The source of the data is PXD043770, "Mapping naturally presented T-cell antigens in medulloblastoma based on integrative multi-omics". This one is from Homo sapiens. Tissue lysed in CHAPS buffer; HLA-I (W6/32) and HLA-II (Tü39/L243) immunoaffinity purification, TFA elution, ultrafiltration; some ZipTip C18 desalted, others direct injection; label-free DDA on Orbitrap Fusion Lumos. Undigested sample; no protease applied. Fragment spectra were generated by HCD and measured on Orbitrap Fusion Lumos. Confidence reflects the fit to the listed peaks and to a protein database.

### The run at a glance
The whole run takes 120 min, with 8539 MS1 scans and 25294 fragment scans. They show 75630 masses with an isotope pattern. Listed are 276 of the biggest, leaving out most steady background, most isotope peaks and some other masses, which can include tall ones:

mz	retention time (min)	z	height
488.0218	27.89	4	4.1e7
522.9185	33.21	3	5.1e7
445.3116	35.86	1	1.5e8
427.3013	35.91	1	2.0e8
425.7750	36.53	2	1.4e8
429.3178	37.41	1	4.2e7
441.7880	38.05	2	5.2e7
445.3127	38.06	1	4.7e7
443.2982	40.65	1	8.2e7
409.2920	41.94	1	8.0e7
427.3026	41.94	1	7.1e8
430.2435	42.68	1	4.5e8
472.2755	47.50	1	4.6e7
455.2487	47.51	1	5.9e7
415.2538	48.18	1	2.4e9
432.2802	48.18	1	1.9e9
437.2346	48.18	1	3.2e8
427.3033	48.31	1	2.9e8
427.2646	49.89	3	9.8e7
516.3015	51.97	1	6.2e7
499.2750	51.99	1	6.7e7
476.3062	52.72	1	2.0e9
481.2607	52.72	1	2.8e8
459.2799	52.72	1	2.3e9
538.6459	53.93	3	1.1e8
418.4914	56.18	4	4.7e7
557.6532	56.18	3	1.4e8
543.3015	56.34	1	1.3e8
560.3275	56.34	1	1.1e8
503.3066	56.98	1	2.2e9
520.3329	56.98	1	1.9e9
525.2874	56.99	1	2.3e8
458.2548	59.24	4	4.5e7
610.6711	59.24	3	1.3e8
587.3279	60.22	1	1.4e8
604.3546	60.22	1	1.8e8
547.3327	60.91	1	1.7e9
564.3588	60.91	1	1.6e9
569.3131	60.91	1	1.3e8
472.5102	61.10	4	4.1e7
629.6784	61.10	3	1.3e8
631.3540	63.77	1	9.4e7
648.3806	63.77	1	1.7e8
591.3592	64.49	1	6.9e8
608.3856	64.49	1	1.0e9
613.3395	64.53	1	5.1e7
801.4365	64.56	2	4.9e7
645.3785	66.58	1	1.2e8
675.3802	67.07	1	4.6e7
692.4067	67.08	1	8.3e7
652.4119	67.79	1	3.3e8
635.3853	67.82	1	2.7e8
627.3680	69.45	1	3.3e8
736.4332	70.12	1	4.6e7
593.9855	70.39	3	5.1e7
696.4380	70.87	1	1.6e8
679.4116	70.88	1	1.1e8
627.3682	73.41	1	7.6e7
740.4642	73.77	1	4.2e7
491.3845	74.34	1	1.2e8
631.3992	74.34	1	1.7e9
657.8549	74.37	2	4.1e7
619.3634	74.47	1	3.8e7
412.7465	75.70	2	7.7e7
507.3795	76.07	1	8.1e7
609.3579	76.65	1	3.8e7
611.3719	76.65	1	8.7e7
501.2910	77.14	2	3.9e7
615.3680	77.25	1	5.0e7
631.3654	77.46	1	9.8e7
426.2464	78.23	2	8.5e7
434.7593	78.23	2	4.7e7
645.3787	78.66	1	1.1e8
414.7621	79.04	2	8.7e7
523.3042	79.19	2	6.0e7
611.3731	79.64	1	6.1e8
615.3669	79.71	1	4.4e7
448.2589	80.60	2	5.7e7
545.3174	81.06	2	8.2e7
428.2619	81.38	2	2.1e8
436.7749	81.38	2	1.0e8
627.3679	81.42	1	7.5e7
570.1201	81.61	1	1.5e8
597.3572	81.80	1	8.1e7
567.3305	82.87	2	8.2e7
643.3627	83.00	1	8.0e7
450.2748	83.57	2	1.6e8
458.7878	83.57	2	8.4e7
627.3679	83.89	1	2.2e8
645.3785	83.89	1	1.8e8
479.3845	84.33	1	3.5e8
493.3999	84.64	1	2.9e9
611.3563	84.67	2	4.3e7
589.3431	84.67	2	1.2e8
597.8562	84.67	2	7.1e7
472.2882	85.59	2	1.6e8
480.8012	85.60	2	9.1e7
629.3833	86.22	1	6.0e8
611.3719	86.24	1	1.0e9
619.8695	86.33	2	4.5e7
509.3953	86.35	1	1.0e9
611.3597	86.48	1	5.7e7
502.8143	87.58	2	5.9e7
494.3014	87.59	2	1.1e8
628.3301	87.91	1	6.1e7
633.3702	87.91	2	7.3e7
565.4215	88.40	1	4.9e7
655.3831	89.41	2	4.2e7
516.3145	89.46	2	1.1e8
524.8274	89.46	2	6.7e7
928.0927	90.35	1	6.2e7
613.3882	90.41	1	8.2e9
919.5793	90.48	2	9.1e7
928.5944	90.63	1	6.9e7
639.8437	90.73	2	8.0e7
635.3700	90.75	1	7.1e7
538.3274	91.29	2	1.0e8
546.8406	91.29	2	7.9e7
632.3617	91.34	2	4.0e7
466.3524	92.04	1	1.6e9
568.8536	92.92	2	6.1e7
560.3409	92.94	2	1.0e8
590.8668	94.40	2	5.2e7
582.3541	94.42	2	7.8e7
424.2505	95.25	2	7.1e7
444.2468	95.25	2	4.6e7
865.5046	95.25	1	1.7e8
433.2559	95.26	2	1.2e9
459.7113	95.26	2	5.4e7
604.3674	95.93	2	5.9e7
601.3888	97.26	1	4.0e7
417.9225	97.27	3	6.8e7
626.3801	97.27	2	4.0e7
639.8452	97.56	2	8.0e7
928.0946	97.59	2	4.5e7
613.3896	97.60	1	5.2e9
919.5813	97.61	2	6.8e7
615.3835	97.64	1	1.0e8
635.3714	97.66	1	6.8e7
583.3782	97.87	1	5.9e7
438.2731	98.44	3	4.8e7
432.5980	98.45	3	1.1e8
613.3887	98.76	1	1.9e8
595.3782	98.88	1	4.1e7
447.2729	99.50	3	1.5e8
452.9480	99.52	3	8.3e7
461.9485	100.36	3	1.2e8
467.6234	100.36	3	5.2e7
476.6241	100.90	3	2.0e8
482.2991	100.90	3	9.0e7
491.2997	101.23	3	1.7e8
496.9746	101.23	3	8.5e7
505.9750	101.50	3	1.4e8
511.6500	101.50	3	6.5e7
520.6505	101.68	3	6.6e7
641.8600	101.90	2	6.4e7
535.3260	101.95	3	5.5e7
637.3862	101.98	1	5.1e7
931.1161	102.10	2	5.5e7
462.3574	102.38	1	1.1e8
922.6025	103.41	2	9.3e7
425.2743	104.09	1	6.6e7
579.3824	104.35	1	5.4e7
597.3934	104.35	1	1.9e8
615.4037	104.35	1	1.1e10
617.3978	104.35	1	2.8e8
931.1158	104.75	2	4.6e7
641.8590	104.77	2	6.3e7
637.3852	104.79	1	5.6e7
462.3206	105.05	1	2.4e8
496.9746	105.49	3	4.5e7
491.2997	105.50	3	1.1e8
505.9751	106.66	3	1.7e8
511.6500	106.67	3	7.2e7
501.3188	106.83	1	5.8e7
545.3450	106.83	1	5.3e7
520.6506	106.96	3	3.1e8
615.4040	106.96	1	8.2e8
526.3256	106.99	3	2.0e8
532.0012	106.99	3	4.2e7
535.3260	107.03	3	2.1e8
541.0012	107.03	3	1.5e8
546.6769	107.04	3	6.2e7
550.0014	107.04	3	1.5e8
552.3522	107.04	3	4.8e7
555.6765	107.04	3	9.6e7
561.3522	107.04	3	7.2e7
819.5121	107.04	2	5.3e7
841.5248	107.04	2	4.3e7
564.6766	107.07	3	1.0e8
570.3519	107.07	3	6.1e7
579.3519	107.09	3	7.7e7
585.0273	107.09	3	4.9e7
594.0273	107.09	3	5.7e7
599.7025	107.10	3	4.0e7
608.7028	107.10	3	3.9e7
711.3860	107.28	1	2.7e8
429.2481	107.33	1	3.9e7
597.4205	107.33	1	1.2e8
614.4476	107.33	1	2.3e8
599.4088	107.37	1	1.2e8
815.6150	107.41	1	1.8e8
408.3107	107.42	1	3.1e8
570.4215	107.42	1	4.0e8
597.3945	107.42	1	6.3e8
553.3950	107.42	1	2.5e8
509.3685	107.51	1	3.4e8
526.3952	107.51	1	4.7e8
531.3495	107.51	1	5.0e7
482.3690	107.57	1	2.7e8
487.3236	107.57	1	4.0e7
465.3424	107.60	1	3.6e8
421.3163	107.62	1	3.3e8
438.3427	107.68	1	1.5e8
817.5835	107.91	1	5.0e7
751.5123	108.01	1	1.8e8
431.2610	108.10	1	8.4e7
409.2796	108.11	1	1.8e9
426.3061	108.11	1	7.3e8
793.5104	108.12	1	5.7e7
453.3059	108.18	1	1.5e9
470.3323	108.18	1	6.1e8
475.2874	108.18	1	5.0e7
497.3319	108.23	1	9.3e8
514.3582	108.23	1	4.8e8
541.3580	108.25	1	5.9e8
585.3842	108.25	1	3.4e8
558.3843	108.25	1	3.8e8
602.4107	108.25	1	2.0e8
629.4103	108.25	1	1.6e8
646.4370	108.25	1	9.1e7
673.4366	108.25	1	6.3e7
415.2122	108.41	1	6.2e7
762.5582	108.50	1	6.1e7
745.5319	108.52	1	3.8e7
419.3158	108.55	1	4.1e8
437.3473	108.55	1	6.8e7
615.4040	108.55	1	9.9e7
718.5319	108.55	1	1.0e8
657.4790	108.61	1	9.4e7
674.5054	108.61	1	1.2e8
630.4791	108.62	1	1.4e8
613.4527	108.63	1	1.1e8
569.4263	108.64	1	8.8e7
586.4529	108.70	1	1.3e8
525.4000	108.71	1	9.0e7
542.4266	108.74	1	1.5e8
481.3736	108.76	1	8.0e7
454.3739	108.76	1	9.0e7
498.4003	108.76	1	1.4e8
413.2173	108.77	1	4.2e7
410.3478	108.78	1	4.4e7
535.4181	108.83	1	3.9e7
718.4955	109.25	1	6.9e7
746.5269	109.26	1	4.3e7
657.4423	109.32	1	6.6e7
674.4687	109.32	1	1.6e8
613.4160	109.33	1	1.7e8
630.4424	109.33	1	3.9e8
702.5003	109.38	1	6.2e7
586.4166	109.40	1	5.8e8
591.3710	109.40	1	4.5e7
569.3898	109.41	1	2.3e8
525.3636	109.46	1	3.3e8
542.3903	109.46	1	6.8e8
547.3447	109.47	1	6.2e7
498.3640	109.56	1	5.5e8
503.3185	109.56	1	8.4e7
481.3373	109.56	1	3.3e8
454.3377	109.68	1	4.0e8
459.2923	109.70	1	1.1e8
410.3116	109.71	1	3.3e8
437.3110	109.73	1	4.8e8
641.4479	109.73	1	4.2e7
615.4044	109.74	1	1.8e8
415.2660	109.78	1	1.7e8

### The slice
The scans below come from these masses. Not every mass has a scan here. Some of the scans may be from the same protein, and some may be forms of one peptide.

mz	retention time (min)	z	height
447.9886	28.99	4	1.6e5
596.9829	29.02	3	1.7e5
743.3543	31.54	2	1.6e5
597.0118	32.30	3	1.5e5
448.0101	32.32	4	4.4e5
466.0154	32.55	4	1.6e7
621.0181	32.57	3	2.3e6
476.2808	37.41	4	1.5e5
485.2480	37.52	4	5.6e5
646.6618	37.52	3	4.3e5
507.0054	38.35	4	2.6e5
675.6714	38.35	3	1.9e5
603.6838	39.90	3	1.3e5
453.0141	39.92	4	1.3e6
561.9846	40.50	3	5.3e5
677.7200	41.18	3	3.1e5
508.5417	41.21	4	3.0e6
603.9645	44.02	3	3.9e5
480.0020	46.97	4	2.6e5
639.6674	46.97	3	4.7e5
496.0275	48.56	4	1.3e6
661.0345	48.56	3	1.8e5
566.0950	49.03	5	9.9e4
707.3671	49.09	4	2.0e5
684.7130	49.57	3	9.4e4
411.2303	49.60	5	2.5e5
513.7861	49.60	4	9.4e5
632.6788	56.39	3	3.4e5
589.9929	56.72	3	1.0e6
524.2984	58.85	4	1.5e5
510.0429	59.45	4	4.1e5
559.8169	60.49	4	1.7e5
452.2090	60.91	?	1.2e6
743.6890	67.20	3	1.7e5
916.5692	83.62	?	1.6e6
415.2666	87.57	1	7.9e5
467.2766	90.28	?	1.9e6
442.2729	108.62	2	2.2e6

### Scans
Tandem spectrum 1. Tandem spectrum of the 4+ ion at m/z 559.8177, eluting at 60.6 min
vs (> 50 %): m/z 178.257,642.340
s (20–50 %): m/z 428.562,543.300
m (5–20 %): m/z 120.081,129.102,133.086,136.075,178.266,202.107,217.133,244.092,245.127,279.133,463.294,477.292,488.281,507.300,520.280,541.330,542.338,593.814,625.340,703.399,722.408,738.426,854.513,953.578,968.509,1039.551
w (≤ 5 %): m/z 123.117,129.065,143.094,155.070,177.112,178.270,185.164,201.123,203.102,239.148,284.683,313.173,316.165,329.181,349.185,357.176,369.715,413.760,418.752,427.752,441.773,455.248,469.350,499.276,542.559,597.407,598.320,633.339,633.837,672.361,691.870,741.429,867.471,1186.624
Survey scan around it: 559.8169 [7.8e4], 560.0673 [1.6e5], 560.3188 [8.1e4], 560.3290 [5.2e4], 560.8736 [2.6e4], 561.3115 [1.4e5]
Peptide call: AGDLQKKLVPFATELHERLA
Assignment confidence: 99%
Other candidates: n/a
Peaks accounted for: 642.340 [y11++] | 428.562 [y11+++] | 477.292 [b9++] | 625.340 [y5] | 953.578 [b9] | 593.814 [y10++] | 520.280 [y9++] | 722.408 [y19+++] | 1039.551 [y9] | 217.133 [internal PF-CO] | 738.426 [y6] | 488.281 [y4] | 968.509 [y8] | 244.092 [b3] | 120.081 [immonium F] | 245.127 [internal PF] | 854.513 [b8] | 703.399 [y18+++] | 427.752 [b8++] | 1186.624 [y10] | 741.429 [b7] | 633.837 [y11-H2O++ isotope] | 316.165 [internal PFA] | 418.752 [b8-H2O++] | 633.339 [y11-H2O++] | 369.715 [y6++] | 867.471 [y7] | 691.870 [y12++] | 469.350 [internal KKLV] | 329.181 [a4] | 313.173 [y5++] | 129.065 [b2] | 357.176 [b4] | 499.276 [y13+++]

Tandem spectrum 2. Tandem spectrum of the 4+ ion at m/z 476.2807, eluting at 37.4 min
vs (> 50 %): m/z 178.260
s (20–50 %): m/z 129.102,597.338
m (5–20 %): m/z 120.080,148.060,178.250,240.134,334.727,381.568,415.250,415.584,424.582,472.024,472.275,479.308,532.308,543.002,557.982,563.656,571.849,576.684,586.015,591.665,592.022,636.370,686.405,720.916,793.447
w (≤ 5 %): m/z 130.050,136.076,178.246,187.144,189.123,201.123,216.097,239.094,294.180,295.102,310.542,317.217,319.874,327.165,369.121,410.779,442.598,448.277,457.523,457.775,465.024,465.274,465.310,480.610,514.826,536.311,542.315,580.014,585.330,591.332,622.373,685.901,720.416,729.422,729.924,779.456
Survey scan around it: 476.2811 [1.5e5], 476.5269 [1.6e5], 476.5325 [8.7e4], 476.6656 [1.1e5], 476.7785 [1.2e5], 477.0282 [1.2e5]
Peptide call: LRARLLPHANEVSQKIG
Assignment confidence: 99%
Other candidates: n/a
Peaks accounted for: 636.370 [b11++] | 424.582 [b11+++] | 479.308 [b8++] | 472.275 [precursor-NH3++++ isotope] | 532.308 [y5] | 381.568 [b10+++] | 472.024 [precursor-NH3++++] | 571.849 [b10++] | 686.405 [b12++ isotope] | 793.447 [b14++] | 720.916 [b13-H2O++ isotope] | 319.874 [b8+++] | 685.901 [b12++] | 729.924 [b13++ isotope] | 514.826 [b9++] | 729.422 [b13++] | 720.416 [b13-H2O++] | 189.123 [y2] | 410.779 [b7++] | 317.217 [y3]

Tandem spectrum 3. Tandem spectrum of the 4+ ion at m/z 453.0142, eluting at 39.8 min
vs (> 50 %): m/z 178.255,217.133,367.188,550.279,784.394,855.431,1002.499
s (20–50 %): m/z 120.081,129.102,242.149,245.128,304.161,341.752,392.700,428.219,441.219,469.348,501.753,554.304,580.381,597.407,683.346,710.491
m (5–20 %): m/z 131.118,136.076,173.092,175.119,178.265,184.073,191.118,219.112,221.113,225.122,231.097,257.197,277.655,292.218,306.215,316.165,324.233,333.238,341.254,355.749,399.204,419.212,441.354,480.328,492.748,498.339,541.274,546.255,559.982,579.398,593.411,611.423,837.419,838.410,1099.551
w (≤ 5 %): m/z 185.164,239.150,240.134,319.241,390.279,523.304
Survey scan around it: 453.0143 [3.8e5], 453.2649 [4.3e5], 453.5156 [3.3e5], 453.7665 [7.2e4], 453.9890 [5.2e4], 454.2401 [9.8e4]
Peptide call: LQKKLVPFATELHER
Assignment confidence: 99%
Other candidates: n/a
Peaks accounted for: 855.431 [y7] | 550.279 [y9++] | 367.188 [y9+++] | 784.394 [y6] | 217.133 [internal PF-CO] | 1002.499 [y8] | 441.219 [y3] | 554.304 [y4] | 501.753 [y8++] | 683.346 [y5] | 245.128 [internal PF] | 428.219 [y7++] | 469.348 [internal KKLV] | 120.081 [immonium F] | 710.491 [b6] | 392.700 [y6++] | 304.161 [y2] | 242.149 [b2] | 611.423 [b5] | 316.165 [internal PFA] | 277.655 [y4++] | 175.119 [y1] | 221.113 [y3++] | 355.749 [b6++] | 191.118 [internal FA-CO] | 541.274 [y9-H2O++] | 492.748 [y8-H2O++] | 257.197 [internal KK] | 498.339 [b4] | 225.122 [b2-NH3] | 231.097 [internal TE] | 593.411 [b5-H2O] | 219.112 [internal FA] | 419.212 [y7-H2O++] | 480.328 [b4-H2O] | 837.419 [y7-H2O] | 546.255 [internal PFATE] | 341.254 [internal KLV] | 173.092 [internal AT] | 838.410 [y7-NH3] | 1099.551 [y9] | 306.215 [b5++] | 523.304 [y13+++]

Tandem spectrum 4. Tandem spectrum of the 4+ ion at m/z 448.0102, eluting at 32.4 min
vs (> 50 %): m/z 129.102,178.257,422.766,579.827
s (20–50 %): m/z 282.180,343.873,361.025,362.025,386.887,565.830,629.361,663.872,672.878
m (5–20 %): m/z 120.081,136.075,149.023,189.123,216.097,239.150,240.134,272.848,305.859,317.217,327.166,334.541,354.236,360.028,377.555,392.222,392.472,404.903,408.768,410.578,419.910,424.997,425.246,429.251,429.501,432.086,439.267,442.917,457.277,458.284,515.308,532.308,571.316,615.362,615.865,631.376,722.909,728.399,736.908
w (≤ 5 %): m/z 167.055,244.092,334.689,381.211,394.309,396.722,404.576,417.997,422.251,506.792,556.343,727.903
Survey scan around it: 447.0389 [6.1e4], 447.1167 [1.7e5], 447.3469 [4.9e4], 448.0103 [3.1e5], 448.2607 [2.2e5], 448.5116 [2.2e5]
Compared with scan 2, the neutral mass is about 113.08 Da lighter. Shared peaks include that scan's y2, y3 and y5. Moved by the same mass, divided by the ion's charge: that scan's b7++ to 354.236 (b6++ here), b8++ to 422.766 (b7++ here), b8+++ to 282.180 (b7+++ here), b9++ to 458.284 (b8++ here), b10++ to 515.308 (b9++ here).
Peptide call: RARLLPHANEVSQKIG
Assignment confidence: 99%
Other candidates: n/a
Peaks accounted for: 579.827 [b10++] | 422.766 [b7++] | 386.887 [b10+++] | 343.873 [b9+++] | 672.878 [b12++] | 629.361 [b11++] | 282.180 [b7+++] | 663.872 [b12-H2O++] | 736.908 [b13++] | 532.308 [y5] | 515.308 [b9++] | 458.284 [b8++] | 457.277 [internal SQKI] | 189.123 [y2] | 216.097 [internal SQ] | 317.217 [y3] | 354.236 [b6++] | 419.910 [b11+++] | 305.859 [b8+++] | 571.316 [b10-NH3++] | 631.376 [y6] | 728.399 [b13-NH3++] | 727.903 [b13-H2O++] | 244.092 [internal NE] | 506.792 [b9-NH3++]

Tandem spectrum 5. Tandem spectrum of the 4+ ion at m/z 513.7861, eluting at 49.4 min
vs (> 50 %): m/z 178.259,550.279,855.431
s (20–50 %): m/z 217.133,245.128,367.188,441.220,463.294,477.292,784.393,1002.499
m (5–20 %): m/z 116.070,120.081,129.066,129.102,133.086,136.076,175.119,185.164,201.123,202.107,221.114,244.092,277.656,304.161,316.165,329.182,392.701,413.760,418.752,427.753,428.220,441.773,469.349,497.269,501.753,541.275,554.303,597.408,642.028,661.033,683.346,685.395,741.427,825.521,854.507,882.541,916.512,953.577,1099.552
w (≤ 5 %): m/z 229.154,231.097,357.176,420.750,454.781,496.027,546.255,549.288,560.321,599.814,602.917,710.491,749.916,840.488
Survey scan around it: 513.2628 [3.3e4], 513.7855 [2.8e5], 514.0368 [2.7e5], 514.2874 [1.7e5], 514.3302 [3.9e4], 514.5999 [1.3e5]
Relative to scan 1, this peptide measures about 184.13 Da lighter. The peaks in common include scan 1's b2, b3, b4, b7, b8, b9 and b9++. Shifted by that mass, divided by the ion's charge: scan 1's y4 to 304.161 (y2 here), y5 to 441.220 (y3 here), y5++ to 221.114 (y3++ here), y6 to 554.303 (y4 here), y6++ to 277.656 (y4++ here).
Peptide call: AGDLQKKLVPFATELHER
Assignment confidence: 99%
Other candidates: n/a
Peaks accounted for: 550.279 [y9++] | 855.431 [y7] | 367.188 [y9+++] | 784.393 [y6] | 477.292 [b9++] | 217.133 [internal PF-CO] | 1002.499 [y8] | 245.128 [internal PF] | 441.220 [y3] | 953.577 [b9] | 244.092 [b3] | 501.753 [y8++] | 554.303 [y4] | 683.346 [y5] | 661.033 [y17+++] | 120.081 [immonium F] | 428.220 [y7++] | 316.165 [internal PFA] | 854.507 [b8] | 1099.552 [y9] | 304.161 [y2] | 277.656 [y4++] | 418.752 [b8-H2O++] | 541.275 [y9-H2O++] | 392.701 [y6++] | 741.427 [b7] | 642.028 [y16+++] | 129.066 [b2] | 175.119 [y1] | 469.349 [internal KKLV] | 685.395 [b13++] | 329.182 [a4] | 221.114 [y3++] | 357.176 [b4] | 496.027 [y17++++] | 231.097 [internal TE] | 546.255 [internal PFATE] | 749.916 [b14++] | 599.814 [y10++]

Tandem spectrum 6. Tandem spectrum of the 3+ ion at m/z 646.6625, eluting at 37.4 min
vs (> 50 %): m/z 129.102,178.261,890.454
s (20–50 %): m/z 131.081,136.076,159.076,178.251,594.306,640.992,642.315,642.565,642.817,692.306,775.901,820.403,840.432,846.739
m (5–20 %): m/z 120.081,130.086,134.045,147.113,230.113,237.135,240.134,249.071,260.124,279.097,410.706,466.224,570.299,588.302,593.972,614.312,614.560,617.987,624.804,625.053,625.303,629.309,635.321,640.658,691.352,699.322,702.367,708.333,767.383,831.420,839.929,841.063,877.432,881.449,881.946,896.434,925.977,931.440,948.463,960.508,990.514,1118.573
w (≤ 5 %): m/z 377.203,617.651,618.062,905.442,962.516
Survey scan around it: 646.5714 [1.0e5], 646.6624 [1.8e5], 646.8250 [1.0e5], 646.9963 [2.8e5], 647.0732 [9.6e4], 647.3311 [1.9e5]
Peptide call: SATQFRWIQKGEETEK
Assignment confidence: 99%
Other candidates: n/a
Peaks accounted for: 129.102 [y1-H2O] | 890.454 [y14++] | 692.306 [y6] | 131.081 [a2] | 594.306 [y14+++ isotope] | 640.992 [precursor-NH3+++] | 159.076 [b2] | 820.403 [y7] | 840.432 [y13++ isotope] | 775.901 [y12++] | 593.972 [y14+++] | 640.658 [precursor-H2O+++] | 990.514 [b8] | 839.929 [y13++] | 1118.573 [b9] | 147.113 [y1] | 877.432 [b7] | 881.946 [y14-NH3++] | 831.420 [y13-NH3++] | 931.440 [y8-NH3] | 691.352 [b6] | 948.463 [y8] | 230.113 [internal TQ] | 702.367 [y11++] | 617.987 [y15+++ isotope] | 767.383 [y12-NH3++] | 260.124 [b3] | 120.081 [immonium F] | 130.086 [y1-NH3] | 896.434 [b15++] | 466.224 [y8-NH3++] | 410.706 [y7++] | 881.449 [y14-H2O++] | 925.977 [y15++] | 962.516 [a8] | 377.203 [y3] | 617.651 [y15+++]

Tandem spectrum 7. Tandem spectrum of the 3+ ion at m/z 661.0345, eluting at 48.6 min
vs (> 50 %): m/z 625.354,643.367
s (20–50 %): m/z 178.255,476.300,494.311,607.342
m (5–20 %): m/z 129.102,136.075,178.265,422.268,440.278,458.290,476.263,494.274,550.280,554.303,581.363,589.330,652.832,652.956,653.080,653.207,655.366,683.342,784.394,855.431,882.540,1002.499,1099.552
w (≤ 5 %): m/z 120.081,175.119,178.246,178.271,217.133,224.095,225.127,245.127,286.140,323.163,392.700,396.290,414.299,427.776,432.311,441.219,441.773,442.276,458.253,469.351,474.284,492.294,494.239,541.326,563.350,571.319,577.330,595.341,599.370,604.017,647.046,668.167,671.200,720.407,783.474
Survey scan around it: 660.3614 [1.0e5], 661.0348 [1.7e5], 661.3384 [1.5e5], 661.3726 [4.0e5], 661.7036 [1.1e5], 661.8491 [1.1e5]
Compared with scan 5, this peptide measures about 71.03 Da lighter. Shared peaks include that scan's y4, y5, y6, y6++, y7, y8, y9 and y9++. Moved by the same mass, divided by the ion's charge: scan 5's b4 to 286.140 (b3 here), b8 to 783.474 (b7 here), b9 to 882.540 (b8 here), b9++ to 441.773 (b8++ here).
Peptide call: GDLQKKLVPFATELHER
Assignment confidence: 99%
Other candidates: n/a
Peaks accounted for: 784.394 [y6] | 855.431 [y7] | 1099.552 [y9] | 882.540 [b8] | 550.280 [y9++] | 1002.499 [y8] | 554.303 [y4] | 683.342 [y5] | 441.219 [y3] | 120.081 [immonium F] | 783.474 [b7] | 392.700 [y6++] | 175.119 [y1] | 720.407 [y12++] | 286.140 [b3] | 442.276 [b8++ isotope] | 441.773 [b8++]

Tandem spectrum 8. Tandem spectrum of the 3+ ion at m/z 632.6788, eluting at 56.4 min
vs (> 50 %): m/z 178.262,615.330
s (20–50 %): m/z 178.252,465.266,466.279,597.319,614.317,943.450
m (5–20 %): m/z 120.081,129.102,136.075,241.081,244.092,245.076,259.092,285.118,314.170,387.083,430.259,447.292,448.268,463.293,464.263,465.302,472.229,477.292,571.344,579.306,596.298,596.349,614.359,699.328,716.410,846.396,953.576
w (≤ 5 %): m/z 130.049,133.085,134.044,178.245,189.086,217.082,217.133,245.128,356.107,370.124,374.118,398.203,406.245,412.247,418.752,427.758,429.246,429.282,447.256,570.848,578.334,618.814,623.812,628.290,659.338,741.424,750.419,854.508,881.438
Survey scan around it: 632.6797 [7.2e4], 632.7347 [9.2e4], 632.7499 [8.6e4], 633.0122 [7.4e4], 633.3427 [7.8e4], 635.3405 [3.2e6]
Relative to scan 5, this peptide measures about 156.10 Da lighter. Recurring here: scan 5's b3, b7, b8, b9 and b9++. Moved by the same mass: that scan's y3 to 285.118 (y2 here), y4 to 398.203 (y3 here), y6 to 628.290 (y5 here), y7 to 699.328 (y6 here), y8 to 846.396 (y7 here).
Peptide call: AGDLQKKLVPFATELHE
Assignment confidence: 99%
Other candidates: n/a
Peaks accounted for: 943.450 [y8] | 472.229 [y8++] | 596.298 [b6-NH3] | 120.081 [immonium F] | 953.576 [b9] | 699.328 [y6] | 285.118 [y2] | 846.396 [y7] | 477.292 [b9++] | 244.092 [b3] | 854.508 [b8] | 628.290 [y5] | 741.424 [b7] | 398.203 [y3] | 427.758 [b8++] | 659.338 [internal PFATEL] | 418.752 [b8-H2O++] | 130.049 [y1-H2O]

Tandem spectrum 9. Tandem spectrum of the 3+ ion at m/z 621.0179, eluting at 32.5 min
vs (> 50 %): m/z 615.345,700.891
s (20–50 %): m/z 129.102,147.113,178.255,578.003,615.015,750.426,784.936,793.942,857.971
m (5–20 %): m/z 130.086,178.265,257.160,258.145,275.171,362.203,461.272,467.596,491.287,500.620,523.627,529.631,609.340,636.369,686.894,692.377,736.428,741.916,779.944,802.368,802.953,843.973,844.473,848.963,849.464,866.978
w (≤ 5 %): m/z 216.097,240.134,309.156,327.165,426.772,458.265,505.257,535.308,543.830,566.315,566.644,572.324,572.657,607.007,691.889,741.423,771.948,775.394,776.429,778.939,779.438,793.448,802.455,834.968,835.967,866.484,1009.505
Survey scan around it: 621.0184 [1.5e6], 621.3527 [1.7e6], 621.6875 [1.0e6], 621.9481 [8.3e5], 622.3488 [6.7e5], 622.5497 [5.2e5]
Peptide call: ELRARLLPHANEVSQK
Assignment confidence: 90%
Other candidates: n/a
Peaks accounted for: 615.345 [precursor-NH3+++] | 700.891 [b12++] | 857.971 [b15++] | 793.942 [b14++] | 750.426 [b13++] | 615.015 [precursor-H2O+++] | 578.003 [y15+++] | 784.936 [b14-H2O++] | 129.102 [y1-H2O] | 147.113 [y1] | 362.203 [y3] | 609.340 [b5-NH3] | 258.145 [y2-NH3] | 130.086 [y1-NH3] | 849.464 [b15-NH3++] | 461.272 [y4] | 848.963 [b15-H2O++] | 275.171 [y2] | 257.160 [y2-H2O] | 741.916 [b13-NH3++] | 636.369 [b11++] | 692.377 [b12-NH3++] | 216.097 [internal SQ] | 1009.505 [y9] | 775.394 [y7] | 691.889 [b12-H2O++] | 543.830 [b9++] | 426.772 [b7++] | 505.257 [y9++] | 741.423 [b13-H2O++]

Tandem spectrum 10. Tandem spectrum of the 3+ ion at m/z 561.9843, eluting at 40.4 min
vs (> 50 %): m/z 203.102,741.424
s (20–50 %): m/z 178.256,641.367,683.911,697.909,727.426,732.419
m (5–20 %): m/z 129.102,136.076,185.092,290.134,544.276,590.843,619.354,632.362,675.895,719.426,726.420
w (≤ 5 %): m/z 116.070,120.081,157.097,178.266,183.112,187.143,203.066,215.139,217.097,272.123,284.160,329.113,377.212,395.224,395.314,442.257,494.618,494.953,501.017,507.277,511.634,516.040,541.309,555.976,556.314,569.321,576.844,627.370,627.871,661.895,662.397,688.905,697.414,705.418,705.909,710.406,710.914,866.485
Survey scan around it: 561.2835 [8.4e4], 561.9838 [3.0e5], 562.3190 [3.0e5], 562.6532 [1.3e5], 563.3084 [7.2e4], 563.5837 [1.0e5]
Peptide call: TLQRRVEPTVTISPS
Assignment confidence: 99%
Other candidates: n/a
Peaks accounted for: 741.424 [b13++] | 203.102 [y2] | 697.909 [b12++] | 732.419 [b13-H2O++] | 641.367 [b11++] | 290.134 [y3] | 185.092 [y2-H2O] | 632.362 [b11-H2O++] | 590.843 [b10++] | 442.257 [b7++] | 688.905 [b12-H2O++] | 556.314 [precursor-H2O+++ isotope] | 541.309 [b9++] | 272.123 [y3-H2O] | 555.976 [precursor-H2O+++] | 866.485 [b7-NH3] | 215.139 [b2] | 187.143 [a2]

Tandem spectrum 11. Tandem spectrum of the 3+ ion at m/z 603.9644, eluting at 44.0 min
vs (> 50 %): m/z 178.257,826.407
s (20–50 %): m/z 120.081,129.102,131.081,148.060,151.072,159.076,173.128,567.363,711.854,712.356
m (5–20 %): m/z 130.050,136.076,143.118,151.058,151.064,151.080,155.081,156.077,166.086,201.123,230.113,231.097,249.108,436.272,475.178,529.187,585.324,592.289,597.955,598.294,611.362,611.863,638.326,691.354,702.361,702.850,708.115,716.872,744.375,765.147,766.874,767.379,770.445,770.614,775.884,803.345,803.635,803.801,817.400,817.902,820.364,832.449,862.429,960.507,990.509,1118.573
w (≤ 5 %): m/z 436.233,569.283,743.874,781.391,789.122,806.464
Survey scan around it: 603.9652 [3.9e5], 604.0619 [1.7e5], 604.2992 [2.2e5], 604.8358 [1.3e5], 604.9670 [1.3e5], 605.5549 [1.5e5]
Compared with scan 6, this peptide measures about 128.09 Da lighter. Recurring here: scan 6's b2, b6, b8 and b9. Moved by the same mass, divided by the ion's charge: scan 6's y3 to 249.108 (y2 here), y8 to 820.364 (y7 here), y11++ to 638.326 (y10++ here), y12++ to 711.854 (y11++ here), y13++ to 775.884 (y12++ here).
Peptide call: SATQFRWIQKGEETE
Assignment confidence: 99%
Other candidates: n/a
Peaks accounted for: 826.407 [y13++] | 131.081 [a2] | 159.076 [b2] | 712.356 [y11++ isotope] | 148.060 [y1] | 711.854 [y11++] | 120.081 [immonium F] | 775.884 [y12++] | 249.108 [y2] | 598.294 [precursor-H2O+++ isotope] | 817.902 [y13-H2O++ isotope] | 702.850 [y11-H2O++] | 767.379 [y12-H2O++ isotope] | 130.050 [y1-H2O] | 817.400 [y13-H2O++] | 230.113 [internal TQ] | 597.955 [precursor-H2O+++] | 1118.573 [b9] | 820.364 [y7] | 766.874 [y12-H2O++] | 990.509 [b8] | 231.097 [y2-H2O] | 716.872 [b12++] | 803.345 [y7-NH3] | 638.326 [y10++] | 691.354 [b6] | 781.391 [b13++]

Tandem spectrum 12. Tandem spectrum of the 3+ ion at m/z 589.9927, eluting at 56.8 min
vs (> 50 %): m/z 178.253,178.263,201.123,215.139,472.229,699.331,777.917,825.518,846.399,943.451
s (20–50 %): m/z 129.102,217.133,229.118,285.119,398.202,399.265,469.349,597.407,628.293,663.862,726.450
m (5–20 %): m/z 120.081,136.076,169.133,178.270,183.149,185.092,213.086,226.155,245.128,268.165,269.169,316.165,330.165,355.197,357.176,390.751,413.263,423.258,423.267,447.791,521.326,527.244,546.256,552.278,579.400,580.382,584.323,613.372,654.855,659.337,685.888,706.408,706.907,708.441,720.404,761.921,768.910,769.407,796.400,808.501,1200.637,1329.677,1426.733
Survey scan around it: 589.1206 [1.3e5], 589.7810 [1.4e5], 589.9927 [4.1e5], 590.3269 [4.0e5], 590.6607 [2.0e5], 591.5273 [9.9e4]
Compared with scan 8, this peptide measures about 128.06 Da lighter. The peaks in common include that scan's y2, y3, y5, y6, y7, y8 and y8++. Shifted by that mass, divided by the ion's charge: that scan's b7 to 613.372 (b5 here), b8 to 726.450 (b6 here), b9 to 825.518 (b7 here), b9++ to 413.263 (b7++ here).
Peptide call: DLQKKLVPFATELHE
Assignment confidence: 99%
Other candidates: n/a
Peaks accounted for: 472.229 [y8++] | 943.451 [y8] | 699.331 [y6] | 201.123 [a2] | 825.518 [b7] | 846.399 [y7] | 285.119 [y2] | 628.293 [y5] | 726.450 [b6] | 217.133 [internal PF-CO] | 469.349 [internal KKLV] | 398.202 [y3] | 229.118 [b2] | 245.128 [internal PF] | 413.263 [b7++] | 613.372 [b5] | 120.081 [immonium F] | 527.244 [y4] | 659.337 [internal PFATEL] | 357.176 [b3] | 708.441 [b6-H2O] | 316.165 [internal PFA] | 546.256 [internal PFATE] | 685.888 [b12++] | 761.921 [y13-NH3++]

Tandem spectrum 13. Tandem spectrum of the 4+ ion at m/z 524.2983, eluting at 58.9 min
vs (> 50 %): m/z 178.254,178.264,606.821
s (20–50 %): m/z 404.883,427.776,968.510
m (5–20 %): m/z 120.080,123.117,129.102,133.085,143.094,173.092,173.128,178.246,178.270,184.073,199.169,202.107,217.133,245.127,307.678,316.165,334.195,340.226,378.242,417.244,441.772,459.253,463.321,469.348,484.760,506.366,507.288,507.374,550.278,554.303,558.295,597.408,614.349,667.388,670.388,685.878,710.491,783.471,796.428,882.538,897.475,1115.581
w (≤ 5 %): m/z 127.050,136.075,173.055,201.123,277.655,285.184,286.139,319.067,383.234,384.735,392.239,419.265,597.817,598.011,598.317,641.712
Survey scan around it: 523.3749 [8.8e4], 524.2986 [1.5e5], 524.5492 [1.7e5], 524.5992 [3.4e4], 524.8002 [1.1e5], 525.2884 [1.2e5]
Against scan 7, this peptide measures about 113.08 Da heavier. Shared peaks include that scan's b3, b7, b8 and b8++. Shifted by that mass: that scan's y3 to 554.303 (y4 here), y4 to 667.388 (y5 here), y5 to 796.428 (y6 here), y6 to 897.475 (y7 here), y7 to 968.510 (y8 here).
Peptide call: GDLQKKLVPFATELHERL
Assignment confidence: 99%
Other candidates: n/a
Peaks accounted for: 606.821 [y10++] | 404.883 [y10+++] | 968.510 [y8] | 558.295 [y9++] | 897.475 [y7] | 554.303 [y4] | 882.538 [b8] | 484.760 [y8++] | 441.772 [b8++] | 667.388 [y5] | 120.080 [immonium F] | 783.471 [b7] | 1115.581 [y9] | 316.165 [internal PFA] | 670.388 [b6] | 334.195 [y5++] | 417.244 [y3] | 796.428 [y6] | 469.348 [internal KKLV] | 277.655 [y4++] | 286.139 [b3] | 598.317 [y10-H2O++ isotope] | 392.239 [b7++] | 383.234 [b7-H2O++] | 173.055 [b2] | 597.817 [y10-H2O++]

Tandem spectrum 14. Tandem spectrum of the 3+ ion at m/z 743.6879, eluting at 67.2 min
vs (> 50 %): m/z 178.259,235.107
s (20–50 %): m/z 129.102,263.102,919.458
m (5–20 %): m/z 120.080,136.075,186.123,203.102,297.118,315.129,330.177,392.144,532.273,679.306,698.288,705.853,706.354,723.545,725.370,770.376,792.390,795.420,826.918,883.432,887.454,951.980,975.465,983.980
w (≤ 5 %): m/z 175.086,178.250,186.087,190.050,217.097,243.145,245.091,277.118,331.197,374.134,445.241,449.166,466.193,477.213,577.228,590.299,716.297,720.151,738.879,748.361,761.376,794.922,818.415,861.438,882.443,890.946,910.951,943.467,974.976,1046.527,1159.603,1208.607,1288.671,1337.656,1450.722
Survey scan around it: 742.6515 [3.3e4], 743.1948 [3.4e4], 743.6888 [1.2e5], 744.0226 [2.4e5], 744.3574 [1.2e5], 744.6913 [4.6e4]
Peptide call: DFEGQLESDRFLLM(ox)SGGKPS
Assignment confidence: 99%
Other candidates: n/a
Peaks accounted for: 235.107 [a2] | 263.102 [b2] | 919.458 [y17++] | 203.102 [y2] | 983.980 [y18++] | 826.918 [y15++] | 770.376 [y14++] | 120.080 [immonium F] | 887.454 [y17-CH4SO++] | 706.354 [y13++ isotope] | 705.853 [y13++] | 392.144 [b3] | 186.123 [internal GK] | 532.273 [y6] | 951.980 [y18-CH4SO++] | 315.129 [internal EGQ] | 679.306 [y7] | 330.177 [internal SGGK] | 297.118 [internal EGQ-H2O] | 792.390 [y8] | 975.465 [y18-NH3++] | 910.951 [y17-NH3++] | 974.976 [y18-H2O++] | 186.087 [internal GQ] | 890.946 [y16++] | 449.166 [b4] | 577.228 [b5] | 243.145 [internal GGK] | 794.922 [y15-CH4SO++] | 761.376 [y14-H2O++] | 374.134 [b3-H2O] | 331.197 [y3] | 445.241 [y5] | 277.118 [internal FE] | 245.091 [b2-H2O]

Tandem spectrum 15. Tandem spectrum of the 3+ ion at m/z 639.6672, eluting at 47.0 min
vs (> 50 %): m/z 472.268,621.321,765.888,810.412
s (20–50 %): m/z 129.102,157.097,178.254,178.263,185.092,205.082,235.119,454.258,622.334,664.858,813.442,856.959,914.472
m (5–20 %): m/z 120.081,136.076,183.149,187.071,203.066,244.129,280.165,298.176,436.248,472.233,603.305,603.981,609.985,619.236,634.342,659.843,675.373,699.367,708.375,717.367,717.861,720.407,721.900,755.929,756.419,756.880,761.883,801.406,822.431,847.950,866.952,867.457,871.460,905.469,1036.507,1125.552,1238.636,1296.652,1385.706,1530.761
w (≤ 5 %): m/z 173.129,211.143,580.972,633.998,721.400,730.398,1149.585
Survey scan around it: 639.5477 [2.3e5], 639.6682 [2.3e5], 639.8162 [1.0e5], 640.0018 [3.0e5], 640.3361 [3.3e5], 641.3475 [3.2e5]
Peptide call: SPIPHFIAKRVTYDSDA
Assignment confidence: 99%
Other candidates: n/a
Peaks accounted for: 810.412 [y14++] | 914.472 [b16++] | 185.092 [b2] | 157.097 [a2] | 856.959 [b15++] | 205.082 [y2] | 813.442 [b14++] | 801.406 [y14-H2O++] | 298.176 [b3] | 136.076 [immonium Y] | 867.457 [y15++ isotope] | 761.883 [y13++] | 866.952 [y15++] | 1385.706 [y12] | 120.081 [immonium F] | 1125.552 [y10] | 905.469 [b16-H2O++] | 1238.636 [y11] | 1036.507 [y9-H2O] | 187.071 [y2-H2O] | 755.929 [b13++] | 847.950 [b15-H2O++] | 280.165 [b3-H2O]

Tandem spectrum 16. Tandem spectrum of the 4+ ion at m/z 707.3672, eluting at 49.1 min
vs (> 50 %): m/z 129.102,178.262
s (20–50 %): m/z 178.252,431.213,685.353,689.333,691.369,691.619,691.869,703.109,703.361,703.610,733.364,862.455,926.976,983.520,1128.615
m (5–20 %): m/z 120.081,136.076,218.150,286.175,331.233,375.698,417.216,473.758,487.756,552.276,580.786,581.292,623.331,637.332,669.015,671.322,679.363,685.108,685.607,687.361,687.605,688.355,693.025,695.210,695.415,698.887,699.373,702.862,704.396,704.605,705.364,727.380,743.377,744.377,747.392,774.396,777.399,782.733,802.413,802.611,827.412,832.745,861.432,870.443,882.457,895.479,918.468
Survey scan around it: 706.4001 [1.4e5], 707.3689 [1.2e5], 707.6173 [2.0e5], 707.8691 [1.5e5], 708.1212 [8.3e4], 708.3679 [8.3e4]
Peptide call: (pyro)-QEKLNHQLEGLTFQM(ox)KKNAEELKA
Assignment confidence: 90%
Other candidates: n/a
Peaks accounted for: 703.361 [precursor-NH3++++ isotope] | 691.619 [precursor-CH4SO++++ isotope] | 431.213 [b7++] | 691.869 [precursor-CH4SO++++ 2nd isotope] | 703.610 [precursor-NH3++++ 2nd isotope] | 733.364 [b6] | 703.109 [precursor-NH3++++] | 926.976 [y16++] | 691.369 [precursor-CH4SO++++] | 862.455 [y15++] | 983.520 [y17++] | 218.150 [y2] | 777.399 [y13++] | 861.432 [b7] | 552.276 [b9++] | 331.233 [y3] | 487.756 [b8++] | 702.862 [precursor-H2O++++] | 581.292 [b10++ isotope] | 832.745 [b21+++] | 870.443 [b22+++] | 744.377 [y19+++] | 637.332 [b11++] | 580.786 [b10++] | 120.081 [immonium F] | 774.396 [y7] | 918.468 [y16-NH3++] | 705.364 [a6]

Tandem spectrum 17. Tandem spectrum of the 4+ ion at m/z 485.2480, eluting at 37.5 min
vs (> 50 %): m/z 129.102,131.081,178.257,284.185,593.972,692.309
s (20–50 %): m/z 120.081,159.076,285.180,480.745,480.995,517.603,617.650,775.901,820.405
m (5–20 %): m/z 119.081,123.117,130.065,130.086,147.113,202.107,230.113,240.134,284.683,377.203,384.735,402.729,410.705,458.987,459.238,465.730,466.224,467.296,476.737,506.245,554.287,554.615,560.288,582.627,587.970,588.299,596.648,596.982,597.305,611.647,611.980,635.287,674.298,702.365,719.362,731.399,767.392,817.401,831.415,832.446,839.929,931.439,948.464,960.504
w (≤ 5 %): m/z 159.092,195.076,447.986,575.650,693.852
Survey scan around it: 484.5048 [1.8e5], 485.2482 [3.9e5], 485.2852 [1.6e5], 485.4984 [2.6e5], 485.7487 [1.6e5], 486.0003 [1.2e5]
The same neutral mass as scan 6, in a different charge state and at about the same time. Recurring here: that scan's y7, y7++, y8, y11++, y12++, y13++, y14+++ and y15+++.
Peptide call: SATQFRWIQKGEETEK
Assignment confidence: 99%
Other candidates: n/a
Peaks accounted for: 131.081 [a2] | 593.972 [y14+++] | 692.309 [y6] | 129.102 [y1-H2O] | 775.901 [y12++] | 159.076 [b2] | 820.405 [y7] | 120.081 [immonium F] | 480.995 [precursor-NH3++++] | 617.650 [y15+++] | 517.603 [y12+++] | 480.745 [precursor-H2O++++] | 560.288 [y13+++] | 147.113 [y1] | 839.929 [y13++] | 230.113 [internal TQ] | 130.086 [y1-NH3] | 767.392 [y12-NH3++] | 948.464 [y8] | 410.705 [y7++] | 931.439 [y8-NH3] | 377.203 [y3] | 702.365 [y11++] | 506.245 [y4] | 831.415 [y13-NH3++] | 466.224 [y8-NH3++] | 635.287 [y5] | 465.730 [y8-H2O++] | 674.298 [y6-H2O] | 693.852 [y11-NH3++] | 159.092 [immonium W]

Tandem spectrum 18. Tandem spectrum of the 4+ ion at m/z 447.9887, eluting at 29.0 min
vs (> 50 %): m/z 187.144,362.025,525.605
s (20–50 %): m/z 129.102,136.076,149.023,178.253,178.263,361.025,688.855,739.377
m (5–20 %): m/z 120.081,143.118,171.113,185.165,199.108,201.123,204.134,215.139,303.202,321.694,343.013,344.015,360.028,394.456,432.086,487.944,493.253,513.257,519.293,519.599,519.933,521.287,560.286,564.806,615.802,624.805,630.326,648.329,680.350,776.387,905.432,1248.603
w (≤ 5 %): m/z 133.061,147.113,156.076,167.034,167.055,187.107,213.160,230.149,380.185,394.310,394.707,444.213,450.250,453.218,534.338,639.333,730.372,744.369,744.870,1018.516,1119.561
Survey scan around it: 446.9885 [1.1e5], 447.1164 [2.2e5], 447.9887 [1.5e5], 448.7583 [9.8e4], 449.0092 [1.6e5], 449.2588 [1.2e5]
Peptide call: TLPTKETIEQEKRSE
Assignment confidence: 99%
Other candidates: n/a
Peaks accounted for: 187.144 [a2] | 525.605 [y13+++] | 739.377 [y12++] | 688.855 [y11++] | 624.805 [y10++] | 215.139 [b2] | 905.432 [y7] | 776.387 [y6] | 171.113 [internal PT-CO] | 560.286 [y9++] | 648.329 [y5] | 199.108 [internal PT] | 493.253 [y12+++] | 394.456 [y13++++] | 630.326 [y5-H2O] | 1248.603 [y10] | 615.802 [y10-H2O++] | 453.218 [y7++] | 730.372 [y12-H2O++] | 394.707 [y13++++ isotope] | 1119.561 [y9] | 230.149 [internal TK] | 1018.516 [y8] | 444.213 [y7-H2O++] | 380.185 [y6-NH3++]

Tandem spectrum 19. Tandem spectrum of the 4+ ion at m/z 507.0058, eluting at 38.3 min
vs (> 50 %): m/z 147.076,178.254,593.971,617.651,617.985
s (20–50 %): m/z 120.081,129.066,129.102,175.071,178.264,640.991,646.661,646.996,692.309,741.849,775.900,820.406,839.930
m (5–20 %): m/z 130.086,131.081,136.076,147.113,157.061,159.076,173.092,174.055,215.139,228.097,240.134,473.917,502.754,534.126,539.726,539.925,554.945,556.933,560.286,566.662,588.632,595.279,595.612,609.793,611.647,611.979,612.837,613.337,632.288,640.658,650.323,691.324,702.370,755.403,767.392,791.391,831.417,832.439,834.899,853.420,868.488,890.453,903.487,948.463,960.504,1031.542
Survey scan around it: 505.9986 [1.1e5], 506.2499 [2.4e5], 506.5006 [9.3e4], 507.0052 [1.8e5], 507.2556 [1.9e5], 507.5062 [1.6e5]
Against scan 6, this peptide measures about 87.03 Da heavier. The peaks in common include scan 6's y7, y8, y11++, y12++, y13++, y14++, y14+++ and y15+++.
Peptide call: SSATQFRWIQKGEETEK
Assignment confidence: 99%
Other candidates: n/a
Peaks accounted for: 617.985 [y15+++ isotope] | 617.651 [y15+++] | 147.076 [a2] | 593.971 [y14+++] | 129.102 [y1-H2O] | 692.309 [y6] | 646.996 [y16+++ isotope] | 175.071 [b2] | 646.661 [y16+++] | 839.930 [y13++] | 775.900 [y12++] | 820.406 [y7] | 120.081 [immonium F] | 147.113 [y1] | 890.453 [y14++] | 560.286 [y13+++] | 948.463 [y8] | 130.086 [y1-NH3] | 228.097 [b3-H2O] | 131.081 [internal SA-CO] | 157.061 [b2-H2O] | 831.417 [y13-NH3++] | 159.076 [internal SA] | 702.370 [y11++] | 173.092 [internal AT] | 767.392 [y12-NH3++] | 502.754 [precursor-NH3++++]

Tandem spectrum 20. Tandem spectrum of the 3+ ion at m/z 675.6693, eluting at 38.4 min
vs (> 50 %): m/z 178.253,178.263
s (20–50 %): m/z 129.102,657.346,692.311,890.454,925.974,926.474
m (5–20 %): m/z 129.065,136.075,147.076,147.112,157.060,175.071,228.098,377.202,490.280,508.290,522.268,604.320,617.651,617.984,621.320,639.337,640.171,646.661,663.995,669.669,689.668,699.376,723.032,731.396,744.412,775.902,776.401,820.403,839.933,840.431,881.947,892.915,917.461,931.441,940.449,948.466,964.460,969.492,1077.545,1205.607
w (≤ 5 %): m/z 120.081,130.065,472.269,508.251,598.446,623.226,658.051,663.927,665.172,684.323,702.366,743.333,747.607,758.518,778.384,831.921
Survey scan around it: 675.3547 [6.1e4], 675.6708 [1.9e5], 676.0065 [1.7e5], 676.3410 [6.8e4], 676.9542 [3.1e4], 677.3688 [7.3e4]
Same neutral mass as scan 19, at another charge and at about the same time. Recurring here: scan 19's y7, y8, y11++, y12++, y13++, y14++, y15+++ and y16+++.
Peptide call: SSATQFRWIQKGEETEK
Assignment confidence: 90%
Other candidates: n/a
Peaks accounted for: 926.474 [y15++ isotope] | 890.454 [y14++] | 129.102 [y1-H2O] | 925.974 [y15++] | 692.311 [y6] | 840.431 [y13++ isotope] | 820.403 [y7] | 839.933 [y13++] | 228.098 [b3-H2O] | 669.669 [precursor-H2O+++] | 147.076 [a2] | 776.401 [y12++ isotope] | 522.268 [y9-H2O++] | 775.902 [y12++] | 948.466 [y8] | 1077.545 [b9] | 175.071 [b2] | 917.461 [y15-NH3++] | 969.492 [y16++] | 646.661 [y16+++] | 147.112 [y1] | 617.984 [y15+++ isotope] | 931.441 [y8-NH3] | 964.460 [b8] | 157.060 [b2-H2O] | 1205.607 [b10] | 617.651 [y15+++] | 377.202 [y3] | 881.947 [y14-NH3++] | 120.081 [immonium F] | 778.384 [b7] | 702.366 [y11++]

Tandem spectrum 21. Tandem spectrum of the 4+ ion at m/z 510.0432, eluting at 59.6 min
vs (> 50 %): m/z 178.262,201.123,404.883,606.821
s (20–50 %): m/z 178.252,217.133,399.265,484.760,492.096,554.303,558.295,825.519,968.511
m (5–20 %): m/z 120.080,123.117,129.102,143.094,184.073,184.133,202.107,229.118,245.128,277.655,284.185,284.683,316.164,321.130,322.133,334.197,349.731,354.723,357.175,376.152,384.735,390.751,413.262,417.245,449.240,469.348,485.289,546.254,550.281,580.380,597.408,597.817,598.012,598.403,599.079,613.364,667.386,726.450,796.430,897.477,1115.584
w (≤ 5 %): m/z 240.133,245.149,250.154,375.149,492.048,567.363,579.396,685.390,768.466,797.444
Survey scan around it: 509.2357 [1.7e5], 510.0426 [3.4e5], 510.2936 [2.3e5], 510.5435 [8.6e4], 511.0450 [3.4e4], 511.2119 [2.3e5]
Relative to scan 13, the neutral mass is about 57.02 Da lighter. Recurring here: that scan's y6, y7, y8, y8++, y9, y9++, y10++ and y10+++. Shifted by that mass, divided by the ion's charge: that scan's b3 to 229.118 (b2 here), b6 to 613.364 (b5 here), b7 to 726.450 (b6 here), b8 to 825.519 (b7 here), b8++ to 413.262 (b7++ here).
Peptide call: DLQKKLVPFATELHERL
Assignment confidence: 99%
Other candidates: n/a
Peaks accounted for: 606.821 [y10++] | 404.883 [y10+++] | 201.123 [a2] | 558.295 [y9++] | 968.511 [y8] | 217.133 [internal PF-CO] | 825.519 [b7] | 484.760 [y8++] | 554.303 [y4] | 897.477 [y7] | 726.450 [b6] | 245.128 [internal PF] | 1115.584 [y9] | 667.386 [y5] | 413.262 [b7++] | 229.118 [b2] | 277.655 [y4++] | 417.245 [y3] | 613.364 [b5] | 796.430 [y6] | 469.348 [internal KKLV] | 316.164 [internal PFA] | 449.240 [y7++] | 334.197 [y5++] | 120.080 [immonium F] | 354.723 [b6-H2O++] | 597.817 [y10-H2O++] | 357.175 [b3] | 546.254 [internal PFATE]

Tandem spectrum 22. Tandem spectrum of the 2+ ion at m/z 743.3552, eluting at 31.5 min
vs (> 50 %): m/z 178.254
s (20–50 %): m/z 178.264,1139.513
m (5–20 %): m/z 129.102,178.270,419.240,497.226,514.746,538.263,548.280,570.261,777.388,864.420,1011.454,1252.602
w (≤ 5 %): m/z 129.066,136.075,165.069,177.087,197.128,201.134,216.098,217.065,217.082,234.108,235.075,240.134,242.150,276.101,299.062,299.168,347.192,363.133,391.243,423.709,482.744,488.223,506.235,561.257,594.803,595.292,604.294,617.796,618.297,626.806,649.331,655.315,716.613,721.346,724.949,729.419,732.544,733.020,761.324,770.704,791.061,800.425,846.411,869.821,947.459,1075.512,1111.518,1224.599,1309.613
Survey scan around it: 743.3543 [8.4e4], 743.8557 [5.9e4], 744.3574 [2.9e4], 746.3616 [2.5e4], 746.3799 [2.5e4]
Peptide call: RYVETQSM(ox)QIGAS
Assignment confidence: 99%
Other candidates: n/a
Peaks accounted for: 1139.513 [b9] | 777.388 [b6] | 1011.454 [b8] | 497.226 [b8-H2O++] | 864.420 [b7] | 548.280 [b4] | 570.261 [b9++] | 1252.602 [b10] | 419.240 [b3] | 506.235 [b8++] | 1224.599 [a10] | 649.331 [b5] | 216.098 [y3-H2O] | 363.133 [internal QSM(ox)] | 1075.512 [b9-CH4SO] | 423.709 [b7-H2O++] | 947.459 [b8-CH4SO] | 347.192 [y4] | 561.257 [b9-H2O++] | 1111.518 [a9] | 242.150 [internal IGA] | 846.411 [b7-H2O] | 1309.613 [b11] | 136.075 [immonium Y] | 617.796 [b10-H2O++] | 626.806 [b10++] | 391.243 [a3] | 655.315 [b11++] | 299.168 [internal QIG] | 177.087 [y2] | 234.108 [y3]

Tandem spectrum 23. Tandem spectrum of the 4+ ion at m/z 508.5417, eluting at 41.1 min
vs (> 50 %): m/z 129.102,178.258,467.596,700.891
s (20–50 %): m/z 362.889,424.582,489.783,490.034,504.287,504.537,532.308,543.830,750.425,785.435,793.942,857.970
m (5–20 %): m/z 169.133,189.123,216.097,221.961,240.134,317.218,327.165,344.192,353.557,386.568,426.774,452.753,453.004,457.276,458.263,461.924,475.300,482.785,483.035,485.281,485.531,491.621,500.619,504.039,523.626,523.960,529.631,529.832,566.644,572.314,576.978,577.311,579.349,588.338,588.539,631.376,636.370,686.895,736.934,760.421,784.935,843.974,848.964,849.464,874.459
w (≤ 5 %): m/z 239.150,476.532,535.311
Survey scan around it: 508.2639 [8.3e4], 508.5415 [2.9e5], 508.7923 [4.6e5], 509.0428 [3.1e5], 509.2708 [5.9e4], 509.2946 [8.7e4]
Compared with scan 2, this peptide measures about 129.04 Da heavier. Shared peaks include that scan's y2, y3 and y5. Shifted by that mass, divided by the ion's charge: that scan's b7++ to 475.300 (b8++ here), b8++ to 543.830 (b9++ here), b8+++ to 362.889 (b9+++ here), b9++ to 579.349 (b10++ here), b10++ to 636.370 (b11++ here).
Peptide call: ELRARLLPHANEVSQKIG
Assignment confidence: 99%
Other candidates: n/a
Peaks accounted for: 467.596 [b12+++] | 700.891 [b12++] | 543.830 [b9++] | 424.582 [b11+++] | 532.308 [y5] | 857.970 [b15++] | 750.425 [b13++] | 504.537 [precursor-NH3++++ isotope] | 504.287 [precursor-NH3++++] | 793.942 [b14++] | 785.435 [b14-NH3++] | 362.889 [b9+++] | 189.123 [y2] | 784.935 [b14-H2O++] | 500.619 [b13+++] | 475.300 [b8++] | 529.631 [b14+++] | 579.349 [b10++] | 631.376 [y6] | 636.370 [b11++] | 317.218 [y3] | 457.276 [internal SQKI] | 216.097 [internal SQ] | 386.568 [b10+++] | 344.192 [internal SQK] | 849.464 [b15-NH3++] | 504.039 [precursor-H2O++++] | 760.421 [y7] | 572.314 [b15+++] | 848.964 [b15-H2O++] | 874.459 [y8] | 426.774 [b7++] | 535.311 [b9-NH3++]

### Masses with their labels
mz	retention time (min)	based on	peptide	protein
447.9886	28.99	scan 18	TLPTKETIEQEKRSE	TMSB10
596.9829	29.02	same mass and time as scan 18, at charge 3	TLPTKETIEQEKRSE	TMSB10
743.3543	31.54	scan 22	RYVETQSM(ox)QIGAS	RELN
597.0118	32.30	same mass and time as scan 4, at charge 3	RARLLPHANEVSQKIG	APOA4
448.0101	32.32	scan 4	RARLLPHANEVSQKIG	APOA4
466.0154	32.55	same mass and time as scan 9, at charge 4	ELRARLLPHANEVSQK	APOA4
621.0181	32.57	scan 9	ELRARLLPHANEVSQK	APOA4
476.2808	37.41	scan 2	LRARLLPHANEVSQKIG	APOA4
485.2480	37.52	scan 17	SATQFRWIQKGEETEK	RELN
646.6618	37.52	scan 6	SATQFRWIQKGEETEK	RELN
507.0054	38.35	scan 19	SSATQFRWIQKGEETEK	RELN
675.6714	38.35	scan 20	SSATQFRWIQKGEETEK	RELN
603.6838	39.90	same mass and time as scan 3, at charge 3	LQKKLVPFATELHER	APOA4
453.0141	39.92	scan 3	LQKKLVPFATELHER	APOA4
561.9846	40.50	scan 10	TLQRRVEPTVTISPS	HLA-DQB1
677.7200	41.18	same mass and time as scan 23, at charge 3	ELRARLLPHANEVSQKIG	APOA4
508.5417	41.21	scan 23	ELRARLLPHANEVSQKIG	APOA4
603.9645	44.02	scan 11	SATQFRWIQKGEETE	RELN
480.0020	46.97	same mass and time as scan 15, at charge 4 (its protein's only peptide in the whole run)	SPIPHFIAKRVTYDSDA	LEPROT (rests on one peptide)
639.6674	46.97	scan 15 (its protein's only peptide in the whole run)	SPIPHFIAKRVTYDSDA	LEPROT (rests on one peptide)
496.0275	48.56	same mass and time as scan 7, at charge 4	GDLQKKLVPFATELHER	APOA4
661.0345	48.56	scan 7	GDLQKKLVPFATELHER	APOA4
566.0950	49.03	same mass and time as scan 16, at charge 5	(pyro)-QEKLNHQLEGLTFQM(ox)KKNAEELKA	APOA4
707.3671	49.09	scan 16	(pyro)-QEKLNHQLEGLTFQM(ox)KKNAEELKA	APOA4
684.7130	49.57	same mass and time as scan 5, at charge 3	AGDLQKKLVPFATELHER	APOA4
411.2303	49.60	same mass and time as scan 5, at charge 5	AGDLQKKLVPFATELHER	APOA4
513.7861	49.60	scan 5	AGDLQKKLVPFATELHER	APOA4
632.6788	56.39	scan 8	AGDLQKKLVPFATELHE	APOA4
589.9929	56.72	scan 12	DLQKKLVPFATELHE	APOA4
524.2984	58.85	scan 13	GDLQKKLVPFATELHERL	APOA4
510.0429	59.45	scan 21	DLQKKLVPFATELHERL	APOA4
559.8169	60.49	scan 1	AGDLQKKLVPFATELHERLA	APOA4
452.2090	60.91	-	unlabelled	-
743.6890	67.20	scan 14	DFEGQLESDRFLLM(ox)SGGKPS	RELN
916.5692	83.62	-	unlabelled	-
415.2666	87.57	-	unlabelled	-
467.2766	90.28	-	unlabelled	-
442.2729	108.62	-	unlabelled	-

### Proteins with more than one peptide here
- Scans 1, 2, 3, 4, 5, 7, 8, 9, 12, 13, 16, 21 and 23: 13 peptides of Apolipoprotein A-IV (APOA4, P06727). These scans cover residues 73-92, 108-125 and 231-254 of its 396 residues.
- Scans 6, 11, 14, 17, 19, 20 and 22: 5 peptides of Reelin (RELN, P78509). These scans cover residues 913-925, 2172-2191 and 3201-3217 of its 3460 residues.